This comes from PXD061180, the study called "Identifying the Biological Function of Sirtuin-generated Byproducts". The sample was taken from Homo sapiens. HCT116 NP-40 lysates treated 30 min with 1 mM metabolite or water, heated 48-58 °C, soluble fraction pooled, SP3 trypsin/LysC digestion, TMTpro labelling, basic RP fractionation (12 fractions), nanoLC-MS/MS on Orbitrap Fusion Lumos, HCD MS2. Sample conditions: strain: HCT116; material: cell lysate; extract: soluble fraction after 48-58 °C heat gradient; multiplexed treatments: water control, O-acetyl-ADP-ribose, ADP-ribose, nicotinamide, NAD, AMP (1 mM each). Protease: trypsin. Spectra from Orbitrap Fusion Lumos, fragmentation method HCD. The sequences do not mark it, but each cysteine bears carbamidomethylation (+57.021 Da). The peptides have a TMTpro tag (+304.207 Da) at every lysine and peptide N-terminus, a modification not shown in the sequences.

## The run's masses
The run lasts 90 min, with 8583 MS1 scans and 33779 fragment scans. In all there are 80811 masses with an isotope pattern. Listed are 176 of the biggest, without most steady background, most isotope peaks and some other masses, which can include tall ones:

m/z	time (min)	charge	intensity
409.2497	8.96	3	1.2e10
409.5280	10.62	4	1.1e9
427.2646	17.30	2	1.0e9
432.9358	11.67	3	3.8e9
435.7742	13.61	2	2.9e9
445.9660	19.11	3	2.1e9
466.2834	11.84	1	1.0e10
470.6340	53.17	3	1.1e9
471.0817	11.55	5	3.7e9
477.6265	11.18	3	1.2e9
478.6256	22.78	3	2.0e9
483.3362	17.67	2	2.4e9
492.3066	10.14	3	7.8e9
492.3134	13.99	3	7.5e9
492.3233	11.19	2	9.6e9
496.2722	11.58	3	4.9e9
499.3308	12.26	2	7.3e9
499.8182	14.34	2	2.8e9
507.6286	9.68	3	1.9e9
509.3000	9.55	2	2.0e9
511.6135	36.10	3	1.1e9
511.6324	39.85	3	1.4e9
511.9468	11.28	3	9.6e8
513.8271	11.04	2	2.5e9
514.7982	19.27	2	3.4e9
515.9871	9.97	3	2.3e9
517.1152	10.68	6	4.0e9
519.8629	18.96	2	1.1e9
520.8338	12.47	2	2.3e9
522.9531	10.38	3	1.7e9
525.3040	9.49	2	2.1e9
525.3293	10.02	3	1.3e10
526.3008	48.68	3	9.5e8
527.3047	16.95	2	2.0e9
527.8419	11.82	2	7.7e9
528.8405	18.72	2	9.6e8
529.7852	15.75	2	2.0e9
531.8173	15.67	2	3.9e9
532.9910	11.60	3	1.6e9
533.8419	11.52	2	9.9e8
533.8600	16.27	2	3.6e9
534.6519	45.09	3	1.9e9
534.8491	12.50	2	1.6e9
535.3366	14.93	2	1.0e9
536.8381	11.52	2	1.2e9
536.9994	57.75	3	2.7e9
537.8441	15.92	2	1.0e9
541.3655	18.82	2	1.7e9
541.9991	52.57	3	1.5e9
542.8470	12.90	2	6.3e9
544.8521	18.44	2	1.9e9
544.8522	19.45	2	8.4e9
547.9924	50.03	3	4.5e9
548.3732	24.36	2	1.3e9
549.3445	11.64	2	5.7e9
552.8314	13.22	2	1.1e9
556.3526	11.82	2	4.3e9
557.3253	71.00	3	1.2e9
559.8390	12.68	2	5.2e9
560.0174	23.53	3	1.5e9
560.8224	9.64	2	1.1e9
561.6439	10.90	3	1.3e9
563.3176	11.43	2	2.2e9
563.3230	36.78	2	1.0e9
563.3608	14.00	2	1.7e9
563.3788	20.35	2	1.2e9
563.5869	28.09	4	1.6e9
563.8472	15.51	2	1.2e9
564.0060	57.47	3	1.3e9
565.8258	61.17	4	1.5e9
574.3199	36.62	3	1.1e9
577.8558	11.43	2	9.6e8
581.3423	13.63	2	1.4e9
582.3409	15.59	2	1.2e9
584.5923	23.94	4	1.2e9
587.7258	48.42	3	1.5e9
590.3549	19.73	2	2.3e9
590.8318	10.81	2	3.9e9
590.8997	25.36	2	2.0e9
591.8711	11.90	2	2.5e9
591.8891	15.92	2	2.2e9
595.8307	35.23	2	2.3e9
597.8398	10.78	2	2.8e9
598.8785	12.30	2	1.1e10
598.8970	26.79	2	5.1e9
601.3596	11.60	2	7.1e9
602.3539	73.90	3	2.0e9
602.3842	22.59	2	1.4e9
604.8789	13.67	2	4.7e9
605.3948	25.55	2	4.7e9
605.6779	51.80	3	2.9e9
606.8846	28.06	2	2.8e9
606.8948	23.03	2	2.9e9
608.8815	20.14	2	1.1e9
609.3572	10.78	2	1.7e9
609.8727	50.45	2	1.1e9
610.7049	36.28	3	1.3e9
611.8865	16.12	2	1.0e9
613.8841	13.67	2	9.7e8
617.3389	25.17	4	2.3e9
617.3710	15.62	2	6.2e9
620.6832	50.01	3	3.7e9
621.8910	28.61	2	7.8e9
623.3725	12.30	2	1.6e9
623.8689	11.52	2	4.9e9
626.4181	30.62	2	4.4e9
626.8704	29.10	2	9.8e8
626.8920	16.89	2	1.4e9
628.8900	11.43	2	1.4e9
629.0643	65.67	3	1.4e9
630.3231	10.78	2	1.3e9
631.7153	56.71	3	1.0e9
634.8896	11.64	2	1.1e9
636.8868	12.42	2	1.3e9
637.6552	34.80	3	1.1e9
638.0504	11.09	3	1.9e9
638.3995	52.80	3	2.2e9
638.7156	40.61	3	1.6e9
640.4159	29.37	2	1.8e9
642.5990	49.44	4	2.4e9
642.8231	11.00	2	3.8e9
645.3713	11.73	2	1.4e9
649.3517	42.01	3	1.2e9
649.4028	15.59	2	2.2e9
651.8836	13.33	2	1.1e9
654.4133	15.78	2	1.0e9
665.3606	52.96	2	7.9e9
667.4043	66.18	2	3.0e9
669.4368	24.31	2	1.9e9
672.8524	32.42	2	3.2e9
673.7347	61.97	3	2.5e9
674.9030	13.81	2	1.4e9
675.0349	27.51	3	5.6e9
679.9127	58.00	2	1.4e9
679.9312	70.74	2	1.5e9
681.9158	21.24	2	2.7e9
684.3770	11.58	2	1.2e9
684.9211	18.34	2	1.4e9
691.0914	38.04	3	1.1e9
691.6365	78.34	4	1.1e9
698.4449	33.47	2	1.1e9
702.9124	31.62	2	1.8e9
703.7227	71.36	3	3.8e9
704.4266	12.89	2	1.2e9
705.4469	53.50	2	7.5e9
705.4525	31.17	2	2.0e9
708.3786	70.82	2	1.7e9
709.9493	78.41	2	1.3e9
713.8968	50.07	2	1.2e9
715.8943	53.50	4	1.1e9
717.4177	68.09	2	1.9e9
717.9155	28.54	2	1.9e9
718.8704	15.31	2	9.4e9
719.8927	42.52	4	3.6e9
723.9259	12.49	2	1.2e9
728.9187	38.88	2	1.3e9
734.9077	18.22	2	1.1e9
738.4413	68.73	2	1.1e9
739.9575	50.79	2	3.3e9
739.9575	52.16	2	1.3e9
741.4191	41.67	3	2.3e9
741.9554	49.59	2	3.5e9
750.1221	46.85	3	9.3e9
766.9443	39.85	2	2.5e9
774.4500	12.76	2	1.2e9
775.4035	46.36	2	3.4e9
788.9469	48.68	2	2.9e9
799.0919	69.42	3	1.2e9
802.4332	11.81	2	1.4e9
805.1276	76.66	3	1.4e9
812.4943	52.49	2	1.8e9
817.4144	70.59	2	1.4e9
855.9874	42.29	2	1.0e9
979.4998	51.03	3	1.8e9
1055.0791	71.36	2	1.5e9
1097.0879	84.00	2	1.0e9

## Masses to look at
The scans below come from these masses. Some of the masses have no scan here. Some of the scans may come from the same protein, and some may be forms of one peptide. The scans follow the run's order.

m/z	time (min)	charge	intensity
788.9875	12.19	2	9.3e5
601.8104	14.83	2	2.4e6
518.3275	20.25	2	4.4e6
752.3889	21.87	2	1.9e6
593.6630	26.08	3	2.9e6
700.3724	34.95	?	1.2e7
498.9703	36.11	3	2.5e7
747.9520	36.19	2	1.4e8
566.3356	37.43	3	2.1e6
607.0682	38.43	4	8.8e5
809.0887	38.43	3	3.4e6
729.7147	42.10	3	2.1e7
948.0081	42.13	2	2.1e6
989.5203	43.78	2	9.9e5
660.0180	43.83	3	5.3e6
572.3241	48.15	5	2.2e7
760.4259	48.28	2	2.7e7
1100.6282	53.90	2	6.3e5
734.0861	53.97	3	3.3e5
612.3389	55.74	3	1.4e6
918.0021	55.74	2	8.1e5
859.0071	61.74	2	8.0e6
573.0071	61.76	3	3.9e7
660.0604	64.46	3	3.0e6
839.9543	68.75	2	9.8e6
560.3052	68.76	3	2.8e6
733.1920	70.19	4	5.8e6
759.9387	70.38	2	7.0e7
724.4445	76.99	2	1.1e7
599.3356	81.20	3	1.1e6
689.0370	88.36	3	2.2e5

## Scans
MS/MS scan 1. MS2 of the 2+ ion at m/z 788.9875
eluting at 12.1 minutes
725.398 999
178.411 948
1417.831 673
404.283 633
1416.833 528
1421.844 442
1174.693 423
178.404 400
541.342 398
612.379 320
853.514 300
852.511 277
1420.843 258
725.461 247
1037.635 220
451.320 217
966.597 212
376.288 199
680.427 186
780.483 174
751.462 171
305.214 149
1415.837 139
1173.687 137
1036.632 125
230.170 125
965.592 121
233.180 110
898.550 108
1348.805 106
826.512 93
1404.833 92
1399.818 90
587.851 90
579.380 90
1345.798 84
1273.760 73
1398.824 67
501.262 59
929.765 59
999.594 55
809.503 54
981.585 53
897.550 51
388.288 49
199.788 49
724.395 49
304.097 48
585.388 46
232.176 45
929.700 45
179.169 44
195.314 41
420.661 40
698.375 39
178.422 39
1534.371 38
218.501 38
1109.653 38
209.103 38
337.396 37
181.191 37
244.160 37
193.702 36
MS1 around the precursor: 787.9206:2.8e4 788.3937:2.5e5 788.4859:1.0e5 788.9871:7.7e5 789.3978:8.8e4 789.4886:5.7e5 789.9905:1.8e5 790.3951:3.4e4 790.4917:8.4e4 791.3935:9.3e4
Marked peaks: [(451.320, "y1 +K"), (579.380, "y2 +Q"), (680.427, "y3 +T"), (751.462, "y4 +A"), (852.511, "y5 +T"), (965.592, "y6 +I"), (1036.632, "y7 +A"), (1173.687, "y8 +H"), (404.283, "b1 +V"), (541.342, "b2 +H"), (612.379, "b3 +A"), (725.461, "b4 +I"), (826.512, "b5 +T"), (897.550, "b6 +A"), (376.288, "a1"), (305.214, "whole tag"), (853.514, "y5 isotope")]
Best hit: VHAITATQK
P(correct): 0.99
Could also be: nothing close
From: Glyceraldehyde-3-phosphate dehydrogenase (GAPDH, P04406)

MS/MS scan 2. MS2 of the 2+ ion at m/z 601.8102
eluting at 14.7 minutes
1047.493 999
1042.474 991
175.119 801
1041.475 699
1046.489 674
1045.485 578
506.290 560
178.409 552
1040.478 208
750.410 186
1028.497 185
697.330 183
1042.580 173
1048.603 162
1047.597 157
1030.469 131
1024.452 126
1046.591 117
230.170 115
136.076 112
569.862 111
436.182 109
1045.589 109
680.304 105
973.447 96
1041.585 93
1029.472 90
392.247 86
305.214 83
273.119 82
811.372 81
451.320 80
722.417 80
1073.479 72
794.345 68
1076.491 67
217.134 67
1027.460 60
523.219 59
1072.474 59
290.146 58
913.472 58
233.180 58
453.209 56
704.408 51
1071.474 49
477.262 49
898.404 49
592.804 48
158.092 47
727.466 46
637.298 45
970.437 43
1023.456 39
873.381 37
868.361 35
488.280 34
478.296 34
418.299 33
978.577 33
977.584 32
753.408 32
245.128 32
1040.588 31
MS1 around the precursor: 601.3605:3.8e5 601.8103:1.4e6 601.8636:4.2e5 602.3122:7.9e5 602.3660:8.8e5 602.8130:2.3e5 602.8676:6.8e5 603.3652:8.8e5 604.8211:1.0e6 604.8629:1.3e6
Marked peaks: [(175.119, "y1 +R"), (290.146, "y2 +D"), (453.209, "y3 +Y"), (697.330, "y5 +PF"), (811.372, "y6 +N"), (392.247, "b1 +S"), (506.290, "b2 +N"), (750.410, "b4 +PF"), (913.472, "b5 +Y"), (1028.497, "b6 +D"), (158.092, "y1-17"), (273.119, "y2-17"), (436.182, "y3-17"), (680.304, "y5-17"), (794.345, "y6-17"), (488.280, "b2-18"), (478.296, "a2"), (722.417, "a4"), (592.804, "prec-18^2+"), (523.219, "int(PFYD)"), (136.076, "Y immonium"), (305.214, "whole tag")]
Best hit: SNPFYDR
P(correct): 0.98
Could also be: nothing close
From: Mediator of RNA polymerase II transcription subunit 6 (MED6, O75586)

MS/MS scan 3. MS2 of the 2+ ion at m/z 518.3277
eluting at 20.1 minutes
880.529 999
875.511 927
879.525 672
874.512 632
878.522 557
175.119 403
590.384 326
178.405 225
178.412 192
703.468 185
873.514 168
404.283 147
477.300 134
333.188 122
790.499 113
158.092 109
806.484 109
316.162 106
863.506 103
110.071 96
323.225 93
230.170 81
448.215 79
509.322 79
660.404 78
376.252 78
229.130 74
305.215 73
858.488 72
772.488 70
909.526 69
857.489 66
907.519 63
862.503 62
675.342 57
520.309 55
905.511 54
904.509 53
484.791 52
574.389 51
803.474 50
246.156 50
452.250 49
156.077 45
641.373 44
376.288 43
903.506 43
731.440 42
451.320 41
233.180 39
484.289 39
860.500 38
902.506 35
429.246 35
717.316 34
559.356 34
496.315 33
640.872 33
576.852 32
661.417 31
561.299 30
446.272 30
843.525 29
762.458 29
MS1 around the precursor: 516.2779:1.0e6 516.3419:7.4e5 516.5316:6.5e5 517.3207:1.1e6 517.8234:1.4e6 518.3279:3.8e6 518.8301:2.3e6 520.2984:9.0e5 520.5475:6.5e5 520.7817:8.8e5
Marked peaks: [(175.119, "y1 +R"), (246.156, "y2 +A"), (333.188, "y3 +S"), (446.272, "y4 +L"), (559.356, "y5 +L"), (660.404, "y6 +T"), (376.252, "b1 +A"), (477.300, "b2 +T"), (590.384, "b3 +L"), (703.468, "b4 +L"), (790.499, "b5 +S"), (158.092, "y1-17"), (229.130, "y2-17"), (316.162, "y3-17"), (429.246, "y4-17"), (772.488, "b5-18"), (843.525, "b6-18"), (509.322, "prec-18^2+"), (305.215, "whole tag")]
Best hit: ATLLSAR
P(correct): 0.99
Could also be: nothing close
From: E3 ubiquitin-protein ligase UBR5 (UBR5, O95071)

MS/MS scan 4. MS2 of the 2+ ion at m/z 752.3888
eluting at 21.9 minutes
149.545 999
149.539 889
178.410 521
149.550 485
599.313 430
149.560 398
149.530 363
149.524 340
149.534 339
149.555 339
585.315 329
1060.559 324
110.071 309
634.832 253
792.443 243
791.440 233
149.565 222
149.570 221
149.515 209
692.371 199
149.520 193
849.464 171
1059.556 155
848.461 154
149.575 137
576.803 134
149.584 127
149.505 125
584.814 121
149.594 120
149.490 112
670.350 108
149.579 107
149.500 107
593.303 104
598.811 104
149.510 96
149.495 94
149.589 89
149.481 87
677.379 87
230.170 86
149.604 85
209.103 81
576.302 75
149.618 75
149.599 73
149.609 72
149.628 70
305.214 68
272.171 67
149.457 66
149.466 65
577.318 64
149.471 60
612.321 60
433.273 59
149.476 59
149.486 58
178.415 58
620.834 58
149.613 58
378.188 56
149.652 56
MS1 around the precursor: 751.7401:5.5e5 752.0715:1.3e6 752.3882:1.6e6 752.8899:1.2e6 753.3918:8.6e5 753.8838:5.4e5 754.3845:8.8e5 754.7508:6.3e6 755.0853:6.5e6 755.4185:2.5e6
Marked peaks: [(433.273, "b1 +Q"), (593.303, "b2 +C"), (692.371, "b3 +V"), (791.440, "b4 +V"), (848.461, "b5 +G"), (1059.556, "b7 +PN"), (598.811, "b8^2+ +H"), (110.071, "H immonium"), (305.214, "whole tag")]
Best hit: QCVVGPNHAAF
P(correct): 0.70
Could also be: nothing close
From: E3 ubiquitin-protein ligase UBR5 (UBR5, O95071), if the peptide is right

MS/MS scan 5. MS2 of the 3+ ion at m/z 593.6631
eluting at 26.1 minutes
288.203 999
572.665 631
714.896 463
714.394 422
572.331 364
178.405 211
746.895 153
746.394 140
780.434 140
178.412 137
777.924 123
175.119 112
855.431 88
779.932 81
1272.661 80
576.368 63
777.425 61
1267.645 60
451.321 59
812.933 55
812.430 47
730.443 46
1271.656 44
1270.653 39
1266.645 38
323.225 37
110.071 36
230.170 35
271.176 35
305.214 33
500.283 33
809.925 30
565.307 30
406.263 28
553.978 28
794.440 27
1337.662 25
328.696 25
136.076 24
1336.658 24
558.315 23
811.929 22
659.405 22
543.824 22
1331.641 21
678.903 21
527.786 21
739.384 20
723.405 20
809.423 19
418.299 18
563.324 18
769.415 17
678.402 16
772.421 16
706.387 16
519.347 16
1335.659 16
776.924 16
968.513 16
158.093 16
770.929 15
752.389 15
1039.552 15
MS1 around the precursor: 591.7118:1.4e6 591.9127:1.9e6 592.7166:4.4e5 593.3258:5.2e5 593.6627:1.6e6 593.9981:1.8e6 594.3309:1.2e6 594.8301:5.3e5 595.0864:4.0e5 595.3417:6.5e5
Marked peaks: [(175.119, "y1 +R"), (288.203, "y2 +L"), (500.283, "y4 +PD"), (328.696, "y5^2+ +R"), (406.263, "b1 +T"), (519.347, "b2 +L"), (576.368, "b3 +G"), (723.405, "b4 +M(ox)"), (794.440, "b5 +A"), (746.394, "b11^2+"), (158.093, "y1-17"), (271.176, "y2-17"), (855.431, "y7-17"), (968.513, "y8-17"), (1039.552, "y9-17"), (659.405, "b4-64"), (730.443, "b5-64"), (572.331, "prec-64^3+"), (305.214, "whole tag"), (572.665, "prec-64^3+ isotope"), (746.895, "b11^2+ isotope")]
Best hit: TLGM(ox)AISERPDLR
P(correct): 0.99
Could also be: nothing close
From: RRP12-like protein (RRP12, Q5JTH9)

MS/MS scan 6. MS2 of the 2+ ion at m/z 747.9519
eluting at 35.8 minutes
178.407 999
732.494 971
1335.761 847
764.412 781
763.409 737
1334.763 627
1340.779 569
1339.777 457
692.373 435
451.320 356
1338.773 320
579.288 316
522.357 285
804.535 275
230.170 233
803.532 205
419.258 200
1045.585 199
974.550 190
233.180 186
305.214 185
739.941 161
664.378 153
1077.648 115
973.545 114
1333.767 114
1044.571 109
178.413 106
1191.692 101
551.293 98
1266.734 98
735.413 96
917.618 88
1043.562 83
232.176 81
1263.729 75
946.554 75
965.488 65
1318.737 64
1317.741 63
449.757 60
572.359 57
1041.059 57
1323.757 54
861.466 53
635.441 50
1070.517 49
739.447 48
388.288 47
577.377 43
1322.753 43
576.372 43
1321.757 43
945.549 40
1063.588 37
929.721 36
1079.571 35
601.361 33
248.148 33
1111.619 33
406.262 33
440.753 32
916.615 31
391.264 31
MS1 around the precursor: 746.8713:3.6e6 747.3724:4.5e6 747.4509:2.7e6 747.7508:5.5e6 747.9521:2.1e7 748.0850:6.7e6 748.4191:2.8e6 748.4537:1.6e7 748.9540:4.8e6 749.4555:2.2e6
Marked peaks: [(451.320, "y1 +K"), (522.357, "y2 +A"), (635.441, "y3 +L"), (732.494, "y4 +P"), (803.532, "y5 +A"), (916.615, "y6 +L"), (419.258, "b1 +N"), (579.288, "b2 +C"), (692.373, "b3 +L"), (763.409, "b4 +A"), (973.545, "b6 +PL"), (391.264, "a1"), (551.293, "a2"), (664.378, "a3"), (735.413, "a4"), (945.549, "a6"), (305.214, "whole tag")]
Best hit: NCLAPLAK
P(correct): 0.99
Could also be: nothing close
From: Glyceraldehyde-3-phosphate dehydrogenase (GAPDH, P04406) (or a close relative)

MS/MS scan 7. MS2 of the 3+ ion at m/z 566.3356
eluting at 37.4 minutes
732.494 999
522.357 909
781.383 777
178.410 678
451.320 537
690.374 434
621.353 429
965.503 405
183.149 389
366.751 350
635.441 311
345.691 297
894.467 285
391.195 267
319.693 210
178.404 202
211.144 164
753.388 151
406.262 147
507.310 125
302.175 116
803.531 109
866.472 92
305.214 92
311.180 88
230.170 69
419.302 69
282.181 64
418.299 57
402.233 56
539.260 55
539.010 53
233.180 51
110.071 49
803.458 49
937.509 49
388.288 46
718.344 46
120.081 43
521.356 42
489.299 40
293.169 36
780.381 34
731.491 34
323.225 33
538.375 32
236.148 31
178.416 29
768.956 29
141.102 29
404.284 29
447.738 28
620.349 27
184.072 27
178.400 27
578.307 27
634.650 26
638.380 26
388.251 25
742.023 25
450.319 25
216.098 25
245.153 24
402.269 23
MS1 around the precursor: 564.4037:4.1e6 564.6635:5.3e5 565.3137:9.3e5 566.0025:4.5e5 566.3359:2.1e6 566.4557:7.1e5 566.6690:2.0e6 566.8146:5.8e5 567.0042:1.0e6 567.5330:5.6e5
Against scan 6, the neutral mass is about 202.10 Da heavier. The peaks in common include that scan's y1, y2, y3, y4 and y5. Shifted by that mass: scan 6's b1 to 621.353 (b3 here), b2 to 781.383 (b4 here), b3 to 894.467 (b5 here), b4 to 965.503 (b6 here).
Marked peaks: [(451.320, "y1 +K"), (522.357, "y2 +A"), (635.441, "y3 +L"), (732.494, "y4 +P"), (366.751, "y4^2+"), (803.531, "y5 +A"), (402.269, "y5^2+"), (406.262, "b1 +T"), (507.310, "b2 +T"), (621.353, "b3 +N"), (781.383, "b4 +C"), (894.467, "b5 +L"), (965.503, "b6 +A"), (489.299, "b2-18"), (753.388, "a4"), (866.472, "a5"), (937.509, "a6"), (183.149, "int(PL-28)"), (211.144, "int(PL)"), (216.098, "int(TN)"), (282.181, "int(LAP)"), (305.214, "whole tag")]
Best hit: TTNCLAPLAK
P(correct): 0.99
Could also be: nothing close
From: Glyceraldehyde-3-phosphate dehydrogenase (GAPDH, P04406) (or a close relative)

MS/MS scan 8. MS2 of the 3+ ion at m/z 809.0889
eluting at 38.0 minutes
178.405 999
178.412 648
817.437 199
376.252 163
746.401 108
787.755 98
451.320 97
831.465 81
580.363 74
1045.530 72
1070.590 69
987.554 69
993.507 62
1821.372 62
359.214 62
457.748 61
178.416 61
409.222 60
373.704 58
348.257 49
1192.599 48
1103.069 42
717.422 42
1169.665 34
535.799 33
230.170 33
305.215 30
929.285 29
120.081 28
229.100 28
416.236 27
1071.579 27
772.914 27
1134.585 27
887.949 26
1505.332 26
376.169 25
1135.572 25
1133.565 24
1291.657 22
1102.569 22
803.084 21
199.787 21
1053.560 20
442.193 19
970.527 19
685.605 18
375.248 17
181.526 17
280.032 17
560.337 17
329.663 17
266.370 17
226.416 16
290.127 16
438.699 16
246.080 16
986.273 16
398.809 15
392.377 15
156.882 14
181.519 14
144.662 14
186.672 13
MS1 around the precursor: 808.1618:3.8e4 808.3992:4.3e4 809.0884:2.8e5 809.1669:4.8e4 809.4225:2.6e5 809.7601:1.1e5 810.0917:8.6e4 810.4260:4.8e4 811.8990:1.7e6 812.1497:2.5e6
Marked peaks: [(451.320, "y1 +K"), (580.363, "y2 +E"), (717.422, "y3 +H"), (359.214, "y3^2+"), (831.465, "y4 +N"), (416.236, "y4^2+"), (987.554, "y6 +GV"), (1134.585, "y7 +M(ox)"), (376.252, "b1 +A"), (560.337, "b3 +PS"), (746.401, "b5 +AD"), (817.437, "b6 +A"), (1045.530, "b8 +PM"), (1192.599, "b9 +F"), (1291.657, "b10 +V"), (970.527, "y6-17"), (1070.590, "y7-64"), (1169.665, "y8-64"), (348.257, "a1"), (787.755, "prec-64^3+"), (803.084, "prec-18^3+"), (376.169, "int(PMF)"), (442.193, "int(PSADA)"), (120.081, "F immonium"), (305.215, "whole tag")]
Best hit: APSADAPMFVM(ox)GVNHEK
P(correct): 0.99
Could also be: nothing close
From: Glyceraldehyde-3-phosphate dehydrogenase (GAPDH, P04406)

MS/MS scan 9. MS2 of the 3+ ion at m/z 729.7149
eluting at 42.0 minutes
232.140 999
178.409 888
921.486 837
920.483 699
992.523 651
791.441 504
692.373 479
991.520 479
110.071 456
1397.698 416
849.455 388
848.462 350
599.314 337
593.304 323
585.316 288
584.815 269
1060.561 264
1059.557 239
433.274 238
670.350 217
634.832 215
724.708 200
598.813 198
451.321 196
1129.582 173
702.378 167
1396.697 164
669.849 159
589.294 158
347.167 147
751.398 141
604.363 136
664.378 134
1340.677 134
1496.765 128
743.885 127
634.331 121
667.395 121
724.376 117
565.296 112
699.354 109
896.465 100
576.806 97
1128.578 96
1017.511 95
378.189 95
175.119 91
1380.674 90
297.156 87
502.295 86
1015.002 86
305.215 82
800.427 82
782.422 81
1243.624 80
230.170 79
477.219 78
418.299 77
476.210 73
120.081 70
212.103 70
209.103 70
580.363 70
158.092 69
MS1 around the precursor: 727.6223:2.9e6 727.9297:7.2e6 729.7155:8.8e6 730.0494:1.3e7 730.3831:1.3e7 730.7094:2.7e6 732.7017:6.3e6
Marked peaks: [(175.119, "y1 +R"), (232.140, "y2 +G"), (347.167, "y3 +D"), (476.210, "y4 +E"), (589.294, "y5 +L"), (702.378, "y6 +L"), (849.455, "y7 +F"), (920.483, "y8 +A"), (991.520, "y9 +A"), (1128.578, "y10 +H"), (1396.697, "y13 +GPN"), (433.274, "b1 +Q"), (593.304, "b2 +C"), (692.373, "b3 +V"), (791.441, "b4 +V"), (848.462, "b5 +G"), (1059.557, "b7 +PN"), (598.813, "b8^2+ +H"), (634.331, "b9^2+ +A"), (669.849, "b10^2+ +A"), (158.092, "y1-17"), (664.378, "a3"), (209.103, "int(HA)"), (212.103, "int(PN)"), (110.071, "H immonium"), (120.081, "F immonium"), (305.215, "whole tag"), (670.350, "b10^2+ isotope"), (1060.561, "b7 isotope")]
Best hit: QCVVGPNHAAFLLEDGR
P(correct): 0.99
Could also be: nothing close
From: E3 ubiquitin-protein ligase UBR5 (UBR5, O95071)

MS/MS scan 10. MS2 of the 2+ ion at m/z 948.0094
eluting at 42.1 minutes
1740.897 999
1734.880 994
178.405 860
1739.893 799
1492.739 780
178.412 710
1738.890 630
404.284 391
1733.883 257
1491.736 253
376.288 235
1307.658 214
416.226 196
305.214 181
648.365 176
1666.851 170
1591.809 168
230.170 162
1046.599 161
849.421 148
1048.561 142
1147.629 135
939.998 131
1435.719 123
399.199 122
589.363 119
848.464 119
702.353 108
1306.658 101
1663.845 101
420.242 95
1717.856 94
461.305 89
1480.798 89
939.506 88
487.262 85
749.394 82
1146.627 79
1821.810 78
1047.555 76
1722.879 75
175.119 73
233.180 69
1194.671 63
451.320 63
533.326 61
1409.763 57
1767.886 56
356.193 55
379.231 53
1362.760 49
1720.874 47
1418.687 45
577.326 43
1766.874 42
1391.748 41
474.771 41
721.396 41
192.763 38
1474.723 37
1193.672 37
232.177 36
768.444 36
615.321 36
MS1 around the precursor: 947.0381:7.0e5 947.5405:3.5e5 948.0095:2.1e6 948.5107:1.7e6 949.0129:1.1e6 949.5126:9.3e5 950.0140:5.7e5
Marked peaks: [(175.119, "y1 +R"), (416.226, "y4 +PSG"), (487.262, "y5 +A"), (615.321, "y6 +Q"), (702.353, "y7 +S"), (849.421, "y8 +F"), (1047.555, "y10 +VV"), (1146.627, "y11 +V"), (1306.658, "y12 +C"), (1491.736, "y14 +GQ"), (404.284, "b1 +V"), (461.305, "b2 +G"), (589.363, "b3 +Q"), (749.394, "b4 +C"), (848.464, "b5 +V"), (1046.599, "b7 +VV"), (1193.672, "b8 +F"), (399.199, "y4-17"), (1474.723, "y14-17"), (376.288, "a1"), (721.396, "a4"), (939.506, "prec-17^2+"), (305.214, "whole tag")]
Best hit: VGQCVVVFSQAPSGR
P(correct): 0.99
Could also be: nothing close
From: F-box only protein 42 (FBXO42, Q6P3S6)

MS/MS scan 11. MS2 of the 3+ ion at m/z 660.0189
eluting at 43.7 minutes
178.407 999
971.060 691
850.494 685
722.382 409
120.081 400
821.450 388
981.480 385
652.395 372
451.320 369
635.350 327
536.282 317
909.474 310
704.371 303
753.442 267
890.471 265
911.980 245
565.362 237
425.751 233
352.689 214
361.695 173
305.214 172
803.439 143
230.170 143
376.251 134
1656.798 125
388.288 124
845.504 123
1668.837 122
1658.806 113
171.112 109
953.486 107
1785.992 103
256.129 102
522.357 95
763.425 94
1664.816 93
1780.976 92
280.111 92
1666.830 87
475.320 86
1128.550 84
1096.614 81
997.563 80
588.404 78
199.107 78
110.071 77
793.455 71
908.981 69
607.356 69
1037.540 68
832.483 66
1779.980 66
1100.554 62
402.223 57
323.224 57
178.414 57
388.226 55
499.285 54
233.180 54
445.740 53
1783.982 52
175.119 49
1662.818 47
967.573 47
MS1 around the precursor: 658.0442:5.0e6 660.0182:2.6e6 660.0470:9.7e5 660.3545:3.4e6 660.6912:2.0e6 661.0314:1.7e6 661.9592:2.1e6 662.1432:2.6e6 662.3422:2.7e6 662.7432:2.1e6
Marked peaks: [(451.320, "y1 +K"), (565.362, "y2 +N"), (652.395, "y3 +S"), (753.442, "y4 +T"), (850.494, "y5 +P"), (425.751, "y5^2+"), (997.563, "y6 +F"), (499.285, "y6^2+"), (376.251, "b1 +A"), (536.282, "b2 +C"), (635.350, "b3 +V"), (722.382, "b4 +S"), (821.450, "b5 +V"), (981.480, "b6 +C"), (1128.550, "b7 +F"), (832.483, "y5-18"), (704.371, "b4-18"), (803.439, "b5-18"), (607.356, "a3"), (793.455, "a5"), (953.486, "a6"), (1100.554, "a7"), (171.112, "int(PT-28)"), (199.107, "int(PT)"), (120.081, "F immonium"), (305.214, "whole tag")]
Best hit: ACVSVCFPTSNK
P(correct): 0.99
Could also be: nothing close
From: E3 ubiquitin-protein ligase UBR5 (UBR5, O95071)

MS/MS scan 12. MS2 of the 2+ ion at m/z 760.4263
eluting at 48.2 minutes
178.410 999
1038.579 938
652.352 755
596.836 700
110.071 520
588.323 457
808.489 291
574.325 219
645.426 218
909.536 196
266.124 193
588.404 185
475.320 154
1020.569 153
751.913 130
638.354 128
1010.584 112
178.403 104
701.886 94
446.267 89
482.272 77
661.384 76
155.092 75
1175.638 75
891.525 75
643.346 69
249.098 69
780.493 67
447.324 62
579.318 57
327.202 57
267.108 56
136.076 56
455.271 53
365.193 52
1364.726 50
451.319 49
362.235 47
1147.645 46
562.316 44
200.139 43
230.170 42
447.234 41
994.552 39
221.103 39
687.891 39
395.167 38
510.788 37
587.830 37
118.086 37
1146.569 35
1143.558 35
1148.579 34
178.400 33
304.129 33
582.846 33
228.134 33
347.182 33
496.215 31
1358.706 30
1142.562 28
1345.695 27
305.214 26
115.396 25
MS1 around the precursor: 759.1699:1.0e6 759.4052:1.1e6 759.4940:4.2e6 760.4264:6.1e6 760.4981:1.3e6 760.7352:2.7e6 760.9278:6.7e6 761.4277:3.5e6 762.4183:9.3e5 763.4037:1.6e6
Marked peaks: [(118.086, "y1 +V"), (482.272, "y4 +HQV"), (362.235, "b1 +G"), (475.320, "b2 +I"), (588.404, "b3 +L"), (645.426, "b4 +G"), (808.489, "b5 +Y"), (909.536, "b6 +T"), (1038.579, "b7 +E"), (1175.638, "b8 +H"), (588.323, "b8^2+"), (652.352, "b9^2+ +Q"), (701.886, "b10^2+ +V"), (327.202, "y3-18"), (891.525, "b6-18"), (1020.569, "b7-18"), (579.318, "b8-18^2+"), (643.346, "b9-18^2+"), (447.324, "a2"), (780.493, "a5"), (1010.584, "a7"), (1147.645, "a8"), (751.913, "prec-17^2+"), (200.139, "int(QV-28)"), (228.134, "int(QV)"), (249.098, "int(EH-18)"), (266.124, "int(HQ)"), (267.108, "int(EH)"), (365.193, "int(HQV)"), (395.167, "int(EHQ)"), (496.215, "int(TEHQ)"), (110.071, "H immonium"), (136.076, "Y immonium"), (305.214, "whole tag")]
Best hit: GILGYTEHQVV
P(correct): 0.99
Could also be: nothing close
From: Glyceraldehyde-3-phosphate dehydrogenase (GAPDH, P04406)

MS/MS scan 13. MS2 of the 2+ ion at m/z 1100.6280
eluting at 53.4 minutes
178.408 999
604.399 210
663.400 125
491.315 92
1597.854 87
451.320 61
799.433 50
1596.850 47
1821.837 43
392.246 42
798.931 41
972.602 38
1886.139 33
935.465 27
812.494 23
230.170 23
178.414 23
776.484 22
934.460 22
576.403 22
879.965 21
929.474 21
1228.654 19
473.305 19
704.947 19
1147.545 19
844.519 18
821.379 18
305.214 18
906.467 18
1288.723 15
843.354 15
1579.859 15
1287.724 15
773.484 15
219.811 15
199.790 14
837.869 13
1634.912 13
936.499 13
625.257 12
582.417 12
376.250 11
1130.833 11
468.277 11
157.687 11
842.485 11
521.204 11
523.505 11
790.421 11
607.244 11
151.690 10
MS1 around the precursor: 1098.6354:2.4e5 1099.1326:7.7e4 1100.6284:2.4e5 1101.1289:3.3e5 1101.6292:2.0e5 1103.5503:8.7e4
Marked peaks: [(451.320, "y1 +K"), (663.400, "y3 +PD"), (776.484, "y4 +L"), (972.602, "y6 +PV"), (1287.724, "y10"), (1596.850, "y13 +PPD"), (798.931, "y13^2+"), (392.246, "b1 +S"), (491.315, "b2 +V"), (604.399, "b3 +L"), (1228.654, "b10"), (1634.912, "b14"), (790.421, "y13-17^2+"), (473.305, "b2-18"), (576.403, "a3"), (305.214, "whole tag"), (799.433, "y13^2+ isotope"), (1288.723, "y10 isotope"), (1597.854, "y13 isotope")]
Best hit: SVLPPDGNGSPVLPDK
P(correct): 0.99
Could also be: nothing close
From: ADP-ribosylation factor-like protein 6-interacting protein 6 (ARL6IP6, Q8N6S5)

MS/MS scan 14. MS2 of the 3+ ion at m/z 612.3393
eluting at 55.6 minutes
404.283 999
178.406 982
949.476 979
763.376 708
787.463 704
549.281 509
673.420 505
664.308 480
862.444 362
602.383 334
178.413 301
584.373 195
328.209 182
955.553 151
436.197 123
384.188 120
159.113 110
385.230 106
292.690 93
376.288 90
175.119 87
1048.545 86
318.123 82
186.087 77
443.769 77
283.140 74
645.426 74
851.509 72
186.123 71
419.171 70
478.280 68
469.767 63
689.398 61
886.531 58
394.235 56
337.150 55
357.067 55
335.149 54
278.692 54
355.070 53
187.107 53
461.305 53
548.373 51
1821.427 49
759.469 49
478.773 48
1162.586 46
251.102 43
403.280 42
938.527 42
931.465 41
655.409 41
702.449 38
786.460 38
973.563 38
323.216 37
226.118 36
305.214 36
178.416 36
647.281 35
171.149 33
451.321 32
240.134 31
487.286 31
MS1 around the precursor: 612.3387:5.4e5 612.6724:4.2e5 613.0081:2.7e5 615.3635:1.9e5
Marked peaks: [(175.119, "y1 +R"), (335.149, "y2 +C"), (436.197, "y3 +T"), (549.281, "y4 +L"), (664.308, "y5 +D"), (763.376, "y6 +V"), (862.444, "y7 +V"), (949.476, "y8 +S"), (1048.545, "y9 +V"), (1162.586, "y10 +N"), (404.283, "b1 +V"), (602.383, "b3 +PT"), (673.420, "b4 +A"), (787.463, "b5 +N"), (886.531, "b6 +V"), (973.563, "b7 +S"), (318.123, "y2-17"), (419.171, "y3-17"), (647.281, "y5-17"), (931.465, "y8-18"), (584.373, "b3-18"), (655.409, "b4-18"), (955.553, "b7-18"), (376.288, "a1"), (645.426, "a4"), (759.469, "a5"), (159.113, "int(VS-28)"), (186.087, "int(AN)"), (187.107, "int(VS)"), (384.188, "int(PTAN)"), (305.214, "whole tag")]
Best hit: VPTANVSVVDLTCR
P(correct): 0.99
Could also be: nothing close
From: Glyceraldehyde-3-phosphate dehydrogenase (GAPDH, P04406)

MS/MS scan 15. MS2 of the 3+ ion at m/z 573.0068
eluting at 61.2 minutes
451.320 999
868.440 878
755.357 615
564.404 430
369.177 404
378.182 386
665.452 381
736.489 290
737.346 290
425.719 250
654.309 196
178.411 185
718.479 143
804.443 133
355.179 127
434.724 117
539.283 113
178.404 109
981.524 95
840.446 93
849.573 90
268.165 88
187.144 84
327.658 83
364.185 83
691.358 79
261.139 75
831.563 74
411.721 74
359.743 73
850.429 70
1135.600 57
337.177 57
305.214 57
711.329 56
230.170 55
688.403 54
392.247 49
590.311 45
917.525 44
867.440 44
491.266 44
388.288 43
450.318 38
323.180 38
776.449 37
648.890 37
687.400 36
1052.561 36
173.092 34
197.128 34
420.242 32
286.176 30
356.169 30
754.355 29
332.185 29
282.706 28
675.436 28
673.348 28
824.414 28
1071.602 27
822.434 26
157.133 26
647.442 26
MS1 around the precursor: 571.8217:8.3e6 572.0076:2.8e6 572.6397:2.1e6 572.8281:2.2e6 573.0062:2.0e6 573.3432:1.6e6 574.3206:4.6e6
Marked peaks: [(451.320, "y1 +K"), (564.404, "y2 +L"), (282.706, "y2^2+"), (665.452, "y3 +T"), (736.489, "y4 +A"), (849.573, "y5 +L"), (392.247, "b1 +S"), (539.283, "b2 +M(ox)"), (654.309, "b3 +D"), (755.357, "b4 +T"), (868.440, "b5 +L"), (981.524, "b6 +L"), (1052.561, "b7 +A"), (647.442, "y3-18"), (718.479, "y4-18"), (359.743, "y4-18^2+"), (831.563, "y5-18"), (590.311, "b3-64"), (691.358, "b4-64"), (737.346, "b4-18"), (804.443, "b5-64"), (850.429, "b5-18"), (917.525, "b6-64"), (1135.600, "b8-18"), (840.446, "a5"), (173.092, "int(AT)"), (268.165, "int(LAT-18)"), (286.176, "int(LAT)"), (305.214, "whole tag")]
Best hit: SM(ox)DTLLATLK
P(correct): 0.99
Could also be: nothing close
From: Copper transport protein ATOX1 (ATOX1, O00244)

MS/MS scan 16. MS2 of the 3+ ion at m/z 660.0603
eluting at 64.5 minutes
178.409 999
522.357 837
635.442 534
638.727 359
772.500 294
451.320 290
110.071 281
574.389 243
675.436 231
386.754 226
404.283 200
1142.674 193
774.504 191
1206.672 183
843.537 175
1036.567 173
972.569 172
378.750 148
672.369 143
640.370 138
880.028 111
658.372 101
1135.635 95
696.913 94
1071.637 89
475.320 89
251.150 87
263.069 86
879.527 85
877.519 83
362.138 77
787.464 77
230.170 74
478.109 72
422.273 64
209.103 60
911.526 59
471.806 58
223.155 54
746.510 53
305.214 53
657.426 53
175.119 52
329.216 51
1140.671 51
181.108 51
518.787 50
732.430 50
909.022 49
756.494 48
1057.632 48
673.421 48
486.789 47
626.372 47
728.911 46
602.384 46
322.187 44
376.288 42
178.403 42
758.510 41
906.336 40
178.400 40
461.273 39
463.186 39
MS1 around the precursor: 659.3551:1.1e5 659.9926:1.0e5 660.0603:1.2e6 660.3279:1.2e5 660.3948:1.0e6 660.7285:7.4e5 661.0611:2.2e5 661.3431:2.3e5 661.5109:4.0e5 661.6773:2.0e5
Marked peaks: [(451.320, "y1 +K"), (522.357, "y2 +A"), (635.442, "y3 +L"), (772.500, "y4 +H"), (386.754, "y4^2+"), (843.537, "y5 +A"), (422.273, "y5^2+"), (471.806, "y6^2+ +V"), (1057.632, "y7 +D"), (404.283, "b1 +V"), (475.320, "b2 +A"), (574.389, "b3 +V"), (675.436, "b4 +T"), (774.504, "b5 +V"), (1036.567, "b7 +M(ox)D"), (1135.635, "b8 +V"), (1206.672, "b9 +A"), (672.369, "b10^2+ +H"), (728.911, "b11^2+ +L"), (1140.671, "y8-64"), (657.426, "b4-18"), (756.494, "b5-18"), (972.569, "b7-64"), (1071.637, "b8-64"), (1142.674, "b9-64"), (376.288, "a1"), (746.510, "a5"), (638.727, "prec-64^3+"), (181.108, "int(AH-28)"), (209.103, "int(AH)"), (223.155, "int(HL-28)"), (251.150, "int(HL)"), (263.069, "int(M(ox)D)"), (322.187, "int(AHL)"), (362.138, "int(VM(ox)D)"), (463.186, "int(TVM(ox)D)"), (110.071, "H immonium"), (305.214, "whole tag")]
Best hit: VAVTVM(ox)DVAHLAK
P(correct): 0.99
Could also be: nothing close
From: RRP12-like protein (RRP12, Q5JTH9)

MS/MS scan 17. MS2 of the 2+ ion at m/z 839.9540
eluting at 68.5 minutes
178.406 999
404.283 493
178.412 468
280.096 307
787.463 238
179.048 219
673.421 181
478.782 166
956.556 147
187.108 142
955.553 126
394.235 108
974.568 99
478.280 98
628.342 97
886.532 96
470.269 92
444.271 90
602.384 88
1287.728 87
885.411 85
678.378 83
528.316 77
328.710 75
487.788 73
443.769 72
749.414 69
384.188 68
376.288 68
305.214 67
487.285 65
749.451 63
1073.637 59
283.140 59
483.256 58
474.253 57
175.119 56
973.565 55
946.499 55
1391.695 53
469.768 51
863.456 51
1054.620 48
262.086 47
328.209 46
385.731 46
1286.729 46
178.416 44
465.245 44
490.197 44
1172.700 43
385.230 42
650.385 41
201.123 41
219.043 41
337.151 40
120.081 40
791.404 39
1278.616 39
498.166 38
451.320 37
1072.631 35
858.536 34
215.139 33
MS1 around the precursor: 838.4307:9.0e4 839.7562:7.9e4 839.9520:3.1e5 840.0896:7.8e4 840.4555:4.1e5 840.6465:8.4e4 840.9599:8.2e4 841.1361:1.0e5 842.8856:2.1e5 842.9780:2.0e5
Relative to scan 14, this peptide measures about 156.10 Da lighter. The peaks in common include scan 14's b1, b3, b4, b5, b6 and b7. Moved by the same mass: that scan's y2 to 179.048 (y1 here), y3 to 280.096 (y2 here).
Marked peaks: [(179.048, "y1 +C"), (280.096, "y2 +T"), (404.283, "b1 +V"), (602.384, "b3 +PT"), (673.421, "b4 +A"), (787.463, "b5 +N"), (886.532, "b6 +V"), (973.565, "b7 +S"), (1072.631, "b8 +V"), (1286.729, "b10 +VD"), (262.086, "y2-18"), (490.197, "y4-18"), (955.553, "b7-18"), (1054.620, "b8-18"), (376.288, "a1"), (858.536, "a6"), (384.188, "int(PTAN)"), (483.256, "int(PTANV)"), (305.214, "whole tag"), (956.556, "b7-18 isotope")]
Best hit: VPTANVSVVDLTC
P(correct): 0.99
Could also be: nothing close
From: Glyceraldehyde-3-phosphate dehydrogenase (GAPDH, P04406)

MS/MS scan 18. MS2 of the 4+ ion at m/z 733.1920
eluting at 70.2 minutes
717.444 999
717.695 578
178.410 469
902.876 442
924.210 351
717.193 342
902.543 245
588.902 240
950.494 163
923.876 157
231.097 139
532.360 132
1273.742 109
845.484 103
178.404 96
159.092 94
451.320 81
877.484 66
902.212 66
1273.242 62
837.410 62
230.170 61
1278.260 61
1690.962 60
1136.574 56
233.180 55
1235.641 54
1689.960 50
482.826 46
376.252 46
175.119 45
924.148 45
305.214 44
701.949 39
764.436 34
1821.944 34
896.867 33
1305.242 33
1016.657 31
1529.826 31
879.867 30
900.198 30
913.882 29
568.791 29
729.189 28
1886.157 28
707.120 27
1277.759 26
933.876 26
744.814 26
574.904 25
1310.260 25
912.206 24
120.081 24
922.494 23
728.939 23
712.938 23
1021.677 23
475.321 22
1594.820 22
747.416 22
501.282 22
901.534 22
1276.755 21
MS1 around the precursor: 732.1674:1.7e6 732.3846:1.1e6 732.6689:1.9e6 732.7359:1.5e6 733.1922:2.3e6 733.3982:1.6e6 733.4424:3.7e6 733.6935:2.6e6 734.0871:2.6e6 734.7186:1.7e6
Marked peaks: [(175.119, "y1 +R"), (764.436, "y11^2+"), (877.484, "y13^2+ +PE"), (1277.759, "y18^2+"), (376.252, "b1 +A"), (475.321, "b2 +V"), (482.826, "b4^2+ +GK"), (532.360, "b5^2+ +V"), (588.902, "b6^2+ +I"), (701.949, "b8^2+ +PE"), (707.120, "b12^3+"), (744.814, "b13^3+ +L"), (747.416, "y7-64"), (1689.960, "y13-64"), (845.484, "y13-64^2+"), (717.193, "prec-64^4+"), (728.939, "prec-17^4+"), (120.081, "F immonium"), (305.214, "whole tag"), (717.444, "prec-64^4+ isotope"), (717.695, "prec-64^4+ 2nd isotope"), (729.189, "prec-17^4+ isotope"), (1278.260, "y18^2+ isotope"), (1690.962, "y13-64 isotope")]
Best hit: AVGKVIPELNGKLTGM(ox)AFR
P(correct): 0.90
Could also be: nothing close
From: Glyceraldehyde-3-phosphate dehydrogenase (GAPDH, P04406)

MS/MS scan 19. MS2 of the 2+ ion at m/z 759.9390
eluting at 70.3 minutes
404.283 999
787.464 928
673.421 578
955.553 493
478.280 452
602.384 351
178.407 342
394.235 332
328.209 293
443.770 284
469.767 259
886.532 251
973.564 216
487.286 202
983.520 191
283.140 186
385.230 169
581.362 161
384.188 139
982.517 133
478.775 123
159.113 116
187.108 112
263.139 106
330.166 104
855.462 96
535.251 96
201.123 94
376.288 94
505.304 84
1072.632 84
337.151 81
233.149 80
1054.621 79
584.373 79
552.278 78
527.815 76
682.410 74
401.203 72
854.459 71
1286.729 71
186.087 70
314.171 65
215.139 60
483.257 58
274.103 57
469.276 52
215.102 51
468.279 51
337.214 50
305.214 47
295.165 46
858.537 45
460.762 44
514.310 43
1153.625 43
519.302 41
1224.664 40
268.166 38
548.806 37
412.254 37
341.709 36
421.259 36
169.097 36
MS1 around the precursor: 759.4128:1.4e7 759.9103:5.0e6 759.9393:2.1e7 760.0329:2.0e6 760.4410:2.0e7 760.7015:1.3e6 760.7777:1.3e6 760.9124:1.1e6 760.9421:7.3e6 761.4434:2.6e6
Against scan 17, this peptide measures about 160.03 Da lighter. The peaks in common include that scan's b1, b3, b4, b5, b6, b7, b8 and b10.
Marked peaks: [(233.149, "y2 +LT"), (404.283, "b1 +V"), (602.384, "b3 +PT"), (673.421, "b4 +A"), (787.464, "b5 +N"), (886.532, "b6 +V"), (973.564, "b7 +S"), (1072.632, "b8 +V"), (1286.729, "b10 +VD"), (215.139, "y2-18"), (330.166, "y3-18"), (584.373, "b3-18"), (955.553, "b7-18"), (1054.621, "b8-18"), (376.288, "a1"), (858.537, "a6"), (159.113, "int(VS-28)"), (169.097, "int(VS-18)"), (186.087, "int(AN)"), (187.108, "int(VS)"), (215.102, "int(VD)"), (314.171, "int(VVD)"), (384.188, "int(PTAN)"), (401.203, "int(SVVD)"), (483.257, "int(PTANV)"), (305.214, "whole tag")]
Best hit: VPTANVSVVDLT
P(correct): 0.99
Could also be: nothing close
From: Glyceraldehyde-3-phosphate dehydrogenase (GAPDH, P04406)

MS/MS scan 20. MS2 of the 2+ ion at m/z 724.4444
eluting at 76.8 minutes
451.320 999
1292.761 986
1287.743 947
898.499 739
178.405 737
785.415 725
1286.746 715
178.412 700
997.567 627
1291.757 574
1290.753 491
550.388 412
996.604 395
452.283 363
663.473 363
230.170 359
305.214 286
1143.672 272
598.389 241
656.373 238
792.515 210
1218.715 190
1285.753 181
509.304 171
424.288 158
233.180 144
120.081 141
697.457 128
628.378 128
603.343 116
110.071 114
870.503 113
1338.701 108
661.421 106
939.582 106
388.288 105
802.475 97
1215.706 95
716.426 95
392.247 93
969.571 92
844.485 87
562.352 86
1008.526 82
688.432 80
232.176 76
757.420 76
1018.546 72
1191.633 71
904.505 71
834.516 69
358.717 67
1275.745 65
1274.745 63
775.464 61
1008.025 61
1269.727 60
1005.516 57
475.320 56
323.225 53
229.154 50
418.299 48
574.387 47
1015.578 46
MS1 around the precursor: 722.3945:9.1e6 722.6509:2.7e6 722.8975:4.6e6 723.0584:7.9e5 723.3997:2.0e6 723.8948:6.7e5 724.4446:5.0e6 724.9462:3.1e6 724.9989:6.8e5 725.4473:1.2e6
Marked peaks: [(451.320, "y1 +K"), (550.388, "y2 +V"), (663.473, "y3 +L"), (792.515, "y4 +E"), (939.582, "y5 +F"), (996.604, "y6 +G"), (452.283, "b1 +F"), (509.304, "b2 +G"), (656.373, "b3 +F"), (785.415, "b4 +E"), (898.499, "b5 +L"), (997.567, "b6 +V"), (424.288, "a1"), (628.378, "a3"), (757.420, "a4"), (870.503, "a5"), (969.571, "a6"), (120.081, "F immonium"), (305.214, "whole tag")]
Best hit: FGFELVK
P(correct): 0.99
Could also be: nothing close
From: RRP12-like protein (RRP12, Q5JTH9)
Probable second peptide in the scan: SPNIQFEAFHVFK, charge 3, m/z 724.74; its peaks: y2 598.389, b3 603.343, y3 697.457, b4 716.426, y4 834.516, b5 844.485, b8 1191.633, b9 1338.701

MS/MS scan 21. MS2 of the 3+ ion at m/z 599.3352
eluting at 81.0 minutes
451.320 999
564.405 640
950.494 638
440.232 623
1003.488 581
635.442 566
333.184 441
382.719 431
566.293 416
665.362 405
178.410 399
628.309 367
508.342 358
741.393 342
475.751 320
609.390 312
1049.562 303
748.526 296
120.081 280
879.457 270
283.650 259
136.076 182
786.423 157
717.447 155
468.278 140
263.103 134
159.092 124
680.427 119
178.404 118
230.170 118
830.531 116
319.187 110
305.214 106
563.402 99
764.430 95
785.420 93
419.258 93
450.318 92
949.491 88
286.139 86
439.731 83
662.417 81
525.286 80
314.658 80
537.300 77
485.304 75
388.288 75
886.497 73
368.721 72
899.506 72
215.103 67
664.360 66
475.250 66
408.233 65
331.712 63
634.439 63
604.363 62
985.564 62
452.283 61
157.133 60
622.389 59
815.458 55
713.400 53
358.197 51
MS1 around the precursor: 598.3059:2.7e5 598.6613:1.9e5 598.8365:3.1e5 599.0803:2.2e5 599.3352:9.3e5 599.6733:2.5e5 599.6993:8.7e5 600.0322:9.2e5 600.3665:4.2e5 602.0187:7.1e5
Marked peaks: [(451.320, "y1 +K"), (508.342, "y2 +G"), (609.390, "y3 +T"), (680.427, "y4 +A"), (468.278, "b1 +Y"), (628.309, "b2 +C"), (741.393, "b3 +I"), (1003.488, "b5 +FD"), (662.417, "y4-18"), (331.712, "y4-18^2+"), (713.400, "a3"), (120.081, "F immonium"), (136.076, "Y immonium"), (305.214, "whole tag")]
Best hit: YCIFDLATGK
P(correct): 0.99
Could also be: nothing close
From: E3 ubiquitin-protein ligase UBR5 (UBR5, O95071)

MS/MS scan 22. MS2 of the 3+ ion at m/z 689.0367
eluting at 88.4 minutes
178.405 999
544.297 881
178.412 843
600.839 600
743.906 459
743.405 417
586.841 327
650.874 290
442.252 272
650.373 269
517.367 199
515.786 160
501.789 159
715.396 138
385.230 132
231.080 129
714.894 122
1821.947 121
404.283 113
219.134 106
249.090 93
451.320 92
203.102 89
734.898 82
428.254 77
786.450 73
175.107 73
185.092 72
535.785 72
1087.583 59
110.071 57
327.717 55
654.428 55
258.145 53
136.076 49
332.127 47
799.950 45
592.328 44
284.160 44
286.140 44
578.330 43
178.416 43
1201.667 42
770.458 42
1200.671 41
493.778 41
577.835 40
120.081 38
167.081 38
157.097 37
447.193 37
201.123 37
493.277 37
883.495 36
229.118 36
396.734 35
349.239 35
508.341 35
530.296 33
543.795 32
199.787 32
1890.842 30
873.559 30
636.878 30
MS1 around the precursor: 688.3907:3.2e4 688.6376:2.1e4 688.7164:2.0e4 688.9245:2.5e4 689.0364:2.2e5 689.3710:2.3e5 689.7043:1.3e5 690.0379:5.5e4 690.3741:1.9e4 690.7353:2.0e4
Marked peaks: [(219.134, "y2 +TV"), (404.283, "b1 +V"), (517.367, "b2 +I"), (654.428, "b3 +H"), (327.717, "b3^2+"), (385.230, "b4^2+ +D"), (883.495, "b5 +N"), (442.252, "b5^2+"), (515.786, "b6^2+ +F"), (1087.583, "b7 +G"), (544.297, "b7^2+"), (1200.671, "b8 +I"), (600.839, "b8^2+"), (650.373, "b9^2+ +V"), (714.894, "b10^2+ +E"), (743.405, "b11^2+ +G"), (799.950, "b12^2+ +L"), (201.123, "y2-18"), (535.785, "b7-17^2+"), (592.328, "b8-17^2+"), (734.898, "b11-17^2+"), (175.107, "int(TT-28)"), (185.092, "int(TT-18)"), (203.102, "int(TT)"), (229.118, "int(VE)"), (231.080, "int(M(ox)T-18)"), (249.090, "int(M(ox)T)"), (286.140, "int(VEG)"), (447.193, "int(EGLM(ox))"), (110.071, "H immonium"), (120.081, "F immonium"), (650.874, "b9^2+ isotope"), (715.396, "b10^2+ isotope"), (743.906, "b11^2+ isotope"), (1201.667, "b8 isotope")]
Best hit: VIHDNFGIVEGLM(ox)TTV
P(correct): 0.99
Could also be: nothing close
From: Glyceraldehyde-3-phosphate dehydrogenase (GAPDH, P04406)

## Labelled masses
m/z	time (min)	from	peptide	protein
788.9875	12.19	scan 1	VHAITATQK	GAPDH
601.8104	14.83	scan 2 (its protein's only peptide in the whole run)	SNPFYDR	MED6 (rests on one peptide)
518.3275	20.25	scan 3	ATLLSAR	UBR5
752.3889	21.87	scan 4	QCVVGPNHAAF (uncertain)	UBR5, if the peptide is right
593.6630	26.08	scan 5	TLGM(ox)AISERPDLR	RRP12
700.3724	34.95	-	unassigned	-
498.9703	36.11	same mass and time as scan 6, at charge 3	NCLAPLAK	GAPDH (or a close relative)
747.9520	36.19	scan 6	NCLAPLAK	GAPDH (or a close relative)
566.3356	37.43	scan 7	TTNCLAPLAK	GAPDH (or a close relative)
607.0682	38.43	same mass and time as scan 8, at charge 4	APSADAPMFVM(ox)GVNHEK	GAPDH
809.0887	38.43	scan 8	APSADAPMFVM(ox)GVNHEK	GAPDH
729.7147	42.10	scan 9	QCVVGPNHAAFLLEDGR	UBR5
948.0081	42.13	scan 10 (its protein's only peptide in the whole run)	VGQCVVVFSQAPSGR	FBXO42 (rests on one peptide)
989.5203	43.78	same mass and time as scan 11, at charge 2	ACVSVCFPTSNK	UBR5
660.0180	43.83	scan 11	ACVSVCFPTSNK	UBR5
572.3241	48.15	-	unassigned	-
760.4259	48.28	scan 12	GILGYTEHQVV	GAPDH
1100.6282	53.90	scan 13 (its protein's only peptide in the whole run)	SVLPPDGNGSPVLPDK	ARL6IP6 (rests on one peptide)
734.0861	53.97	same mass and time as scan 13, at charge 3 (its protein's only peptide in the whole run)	SVLPPDGNGSPVLPDK	ARL6IP6 (rests on one peptide)
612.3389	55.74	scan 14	VPTANVSVVDLTCR	GAPDH
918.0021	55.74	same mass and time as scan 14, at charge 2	VPTANVSVVDLTCR	GAPDH
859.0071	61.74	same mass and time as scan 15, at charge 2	SM(ox)DTLLATLK	ATOX1
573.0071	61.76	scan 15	SM(ox)DTLLATLK	ATOX1
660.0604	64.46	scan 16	VAVTVM(ox)DVAHLAK	RRP12
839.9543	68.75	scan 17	VPTANVSVVDLTC	GAPDH
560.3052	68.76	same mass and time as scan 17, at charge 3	VPTANVSVVDLTC	GAPDH
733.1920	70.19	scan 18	AVGKVIPELNGKLTGM(ox)AFR	GAPDH
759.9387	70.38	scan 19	VPTANVSVVDLT	GAPDH
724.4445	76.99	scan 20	FGFELVK	RRP12
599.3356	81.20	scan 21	YCIFDLATGK	UBR5
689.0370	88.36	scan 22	VIHDNFGIVEGLM(ox)TTV	GAPDH

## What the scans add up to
- Scans 1, 6, 7, 8, 12, 14, 17, 18, 19 and 22: 10 peptides of Glyceraldehyde-3-phosphate dehydrogenase (GAPDH, P04406). These scans cover residues 123-139, 153-186, 216-248 and 272-282 of its 335 residues. 2 of the peptides could also come from a close relative.
- Scans 3, 9, 11 and 21: 4 peptides of E3 ubiquitin-protein ligase UBR5 (UBR5, O95071). These scans cover residues 50-66, 768-777, 925-936 and 1901-1907 of its 2799 residues. Scan 4 may belong here too.
- Scans 5, 16 and 20: 3 peptides of RRP12-like protein (RRP12, Q5JTH9). These scans cover residues 646-658, 968-980 and 1015-1021 of its 1297 residues.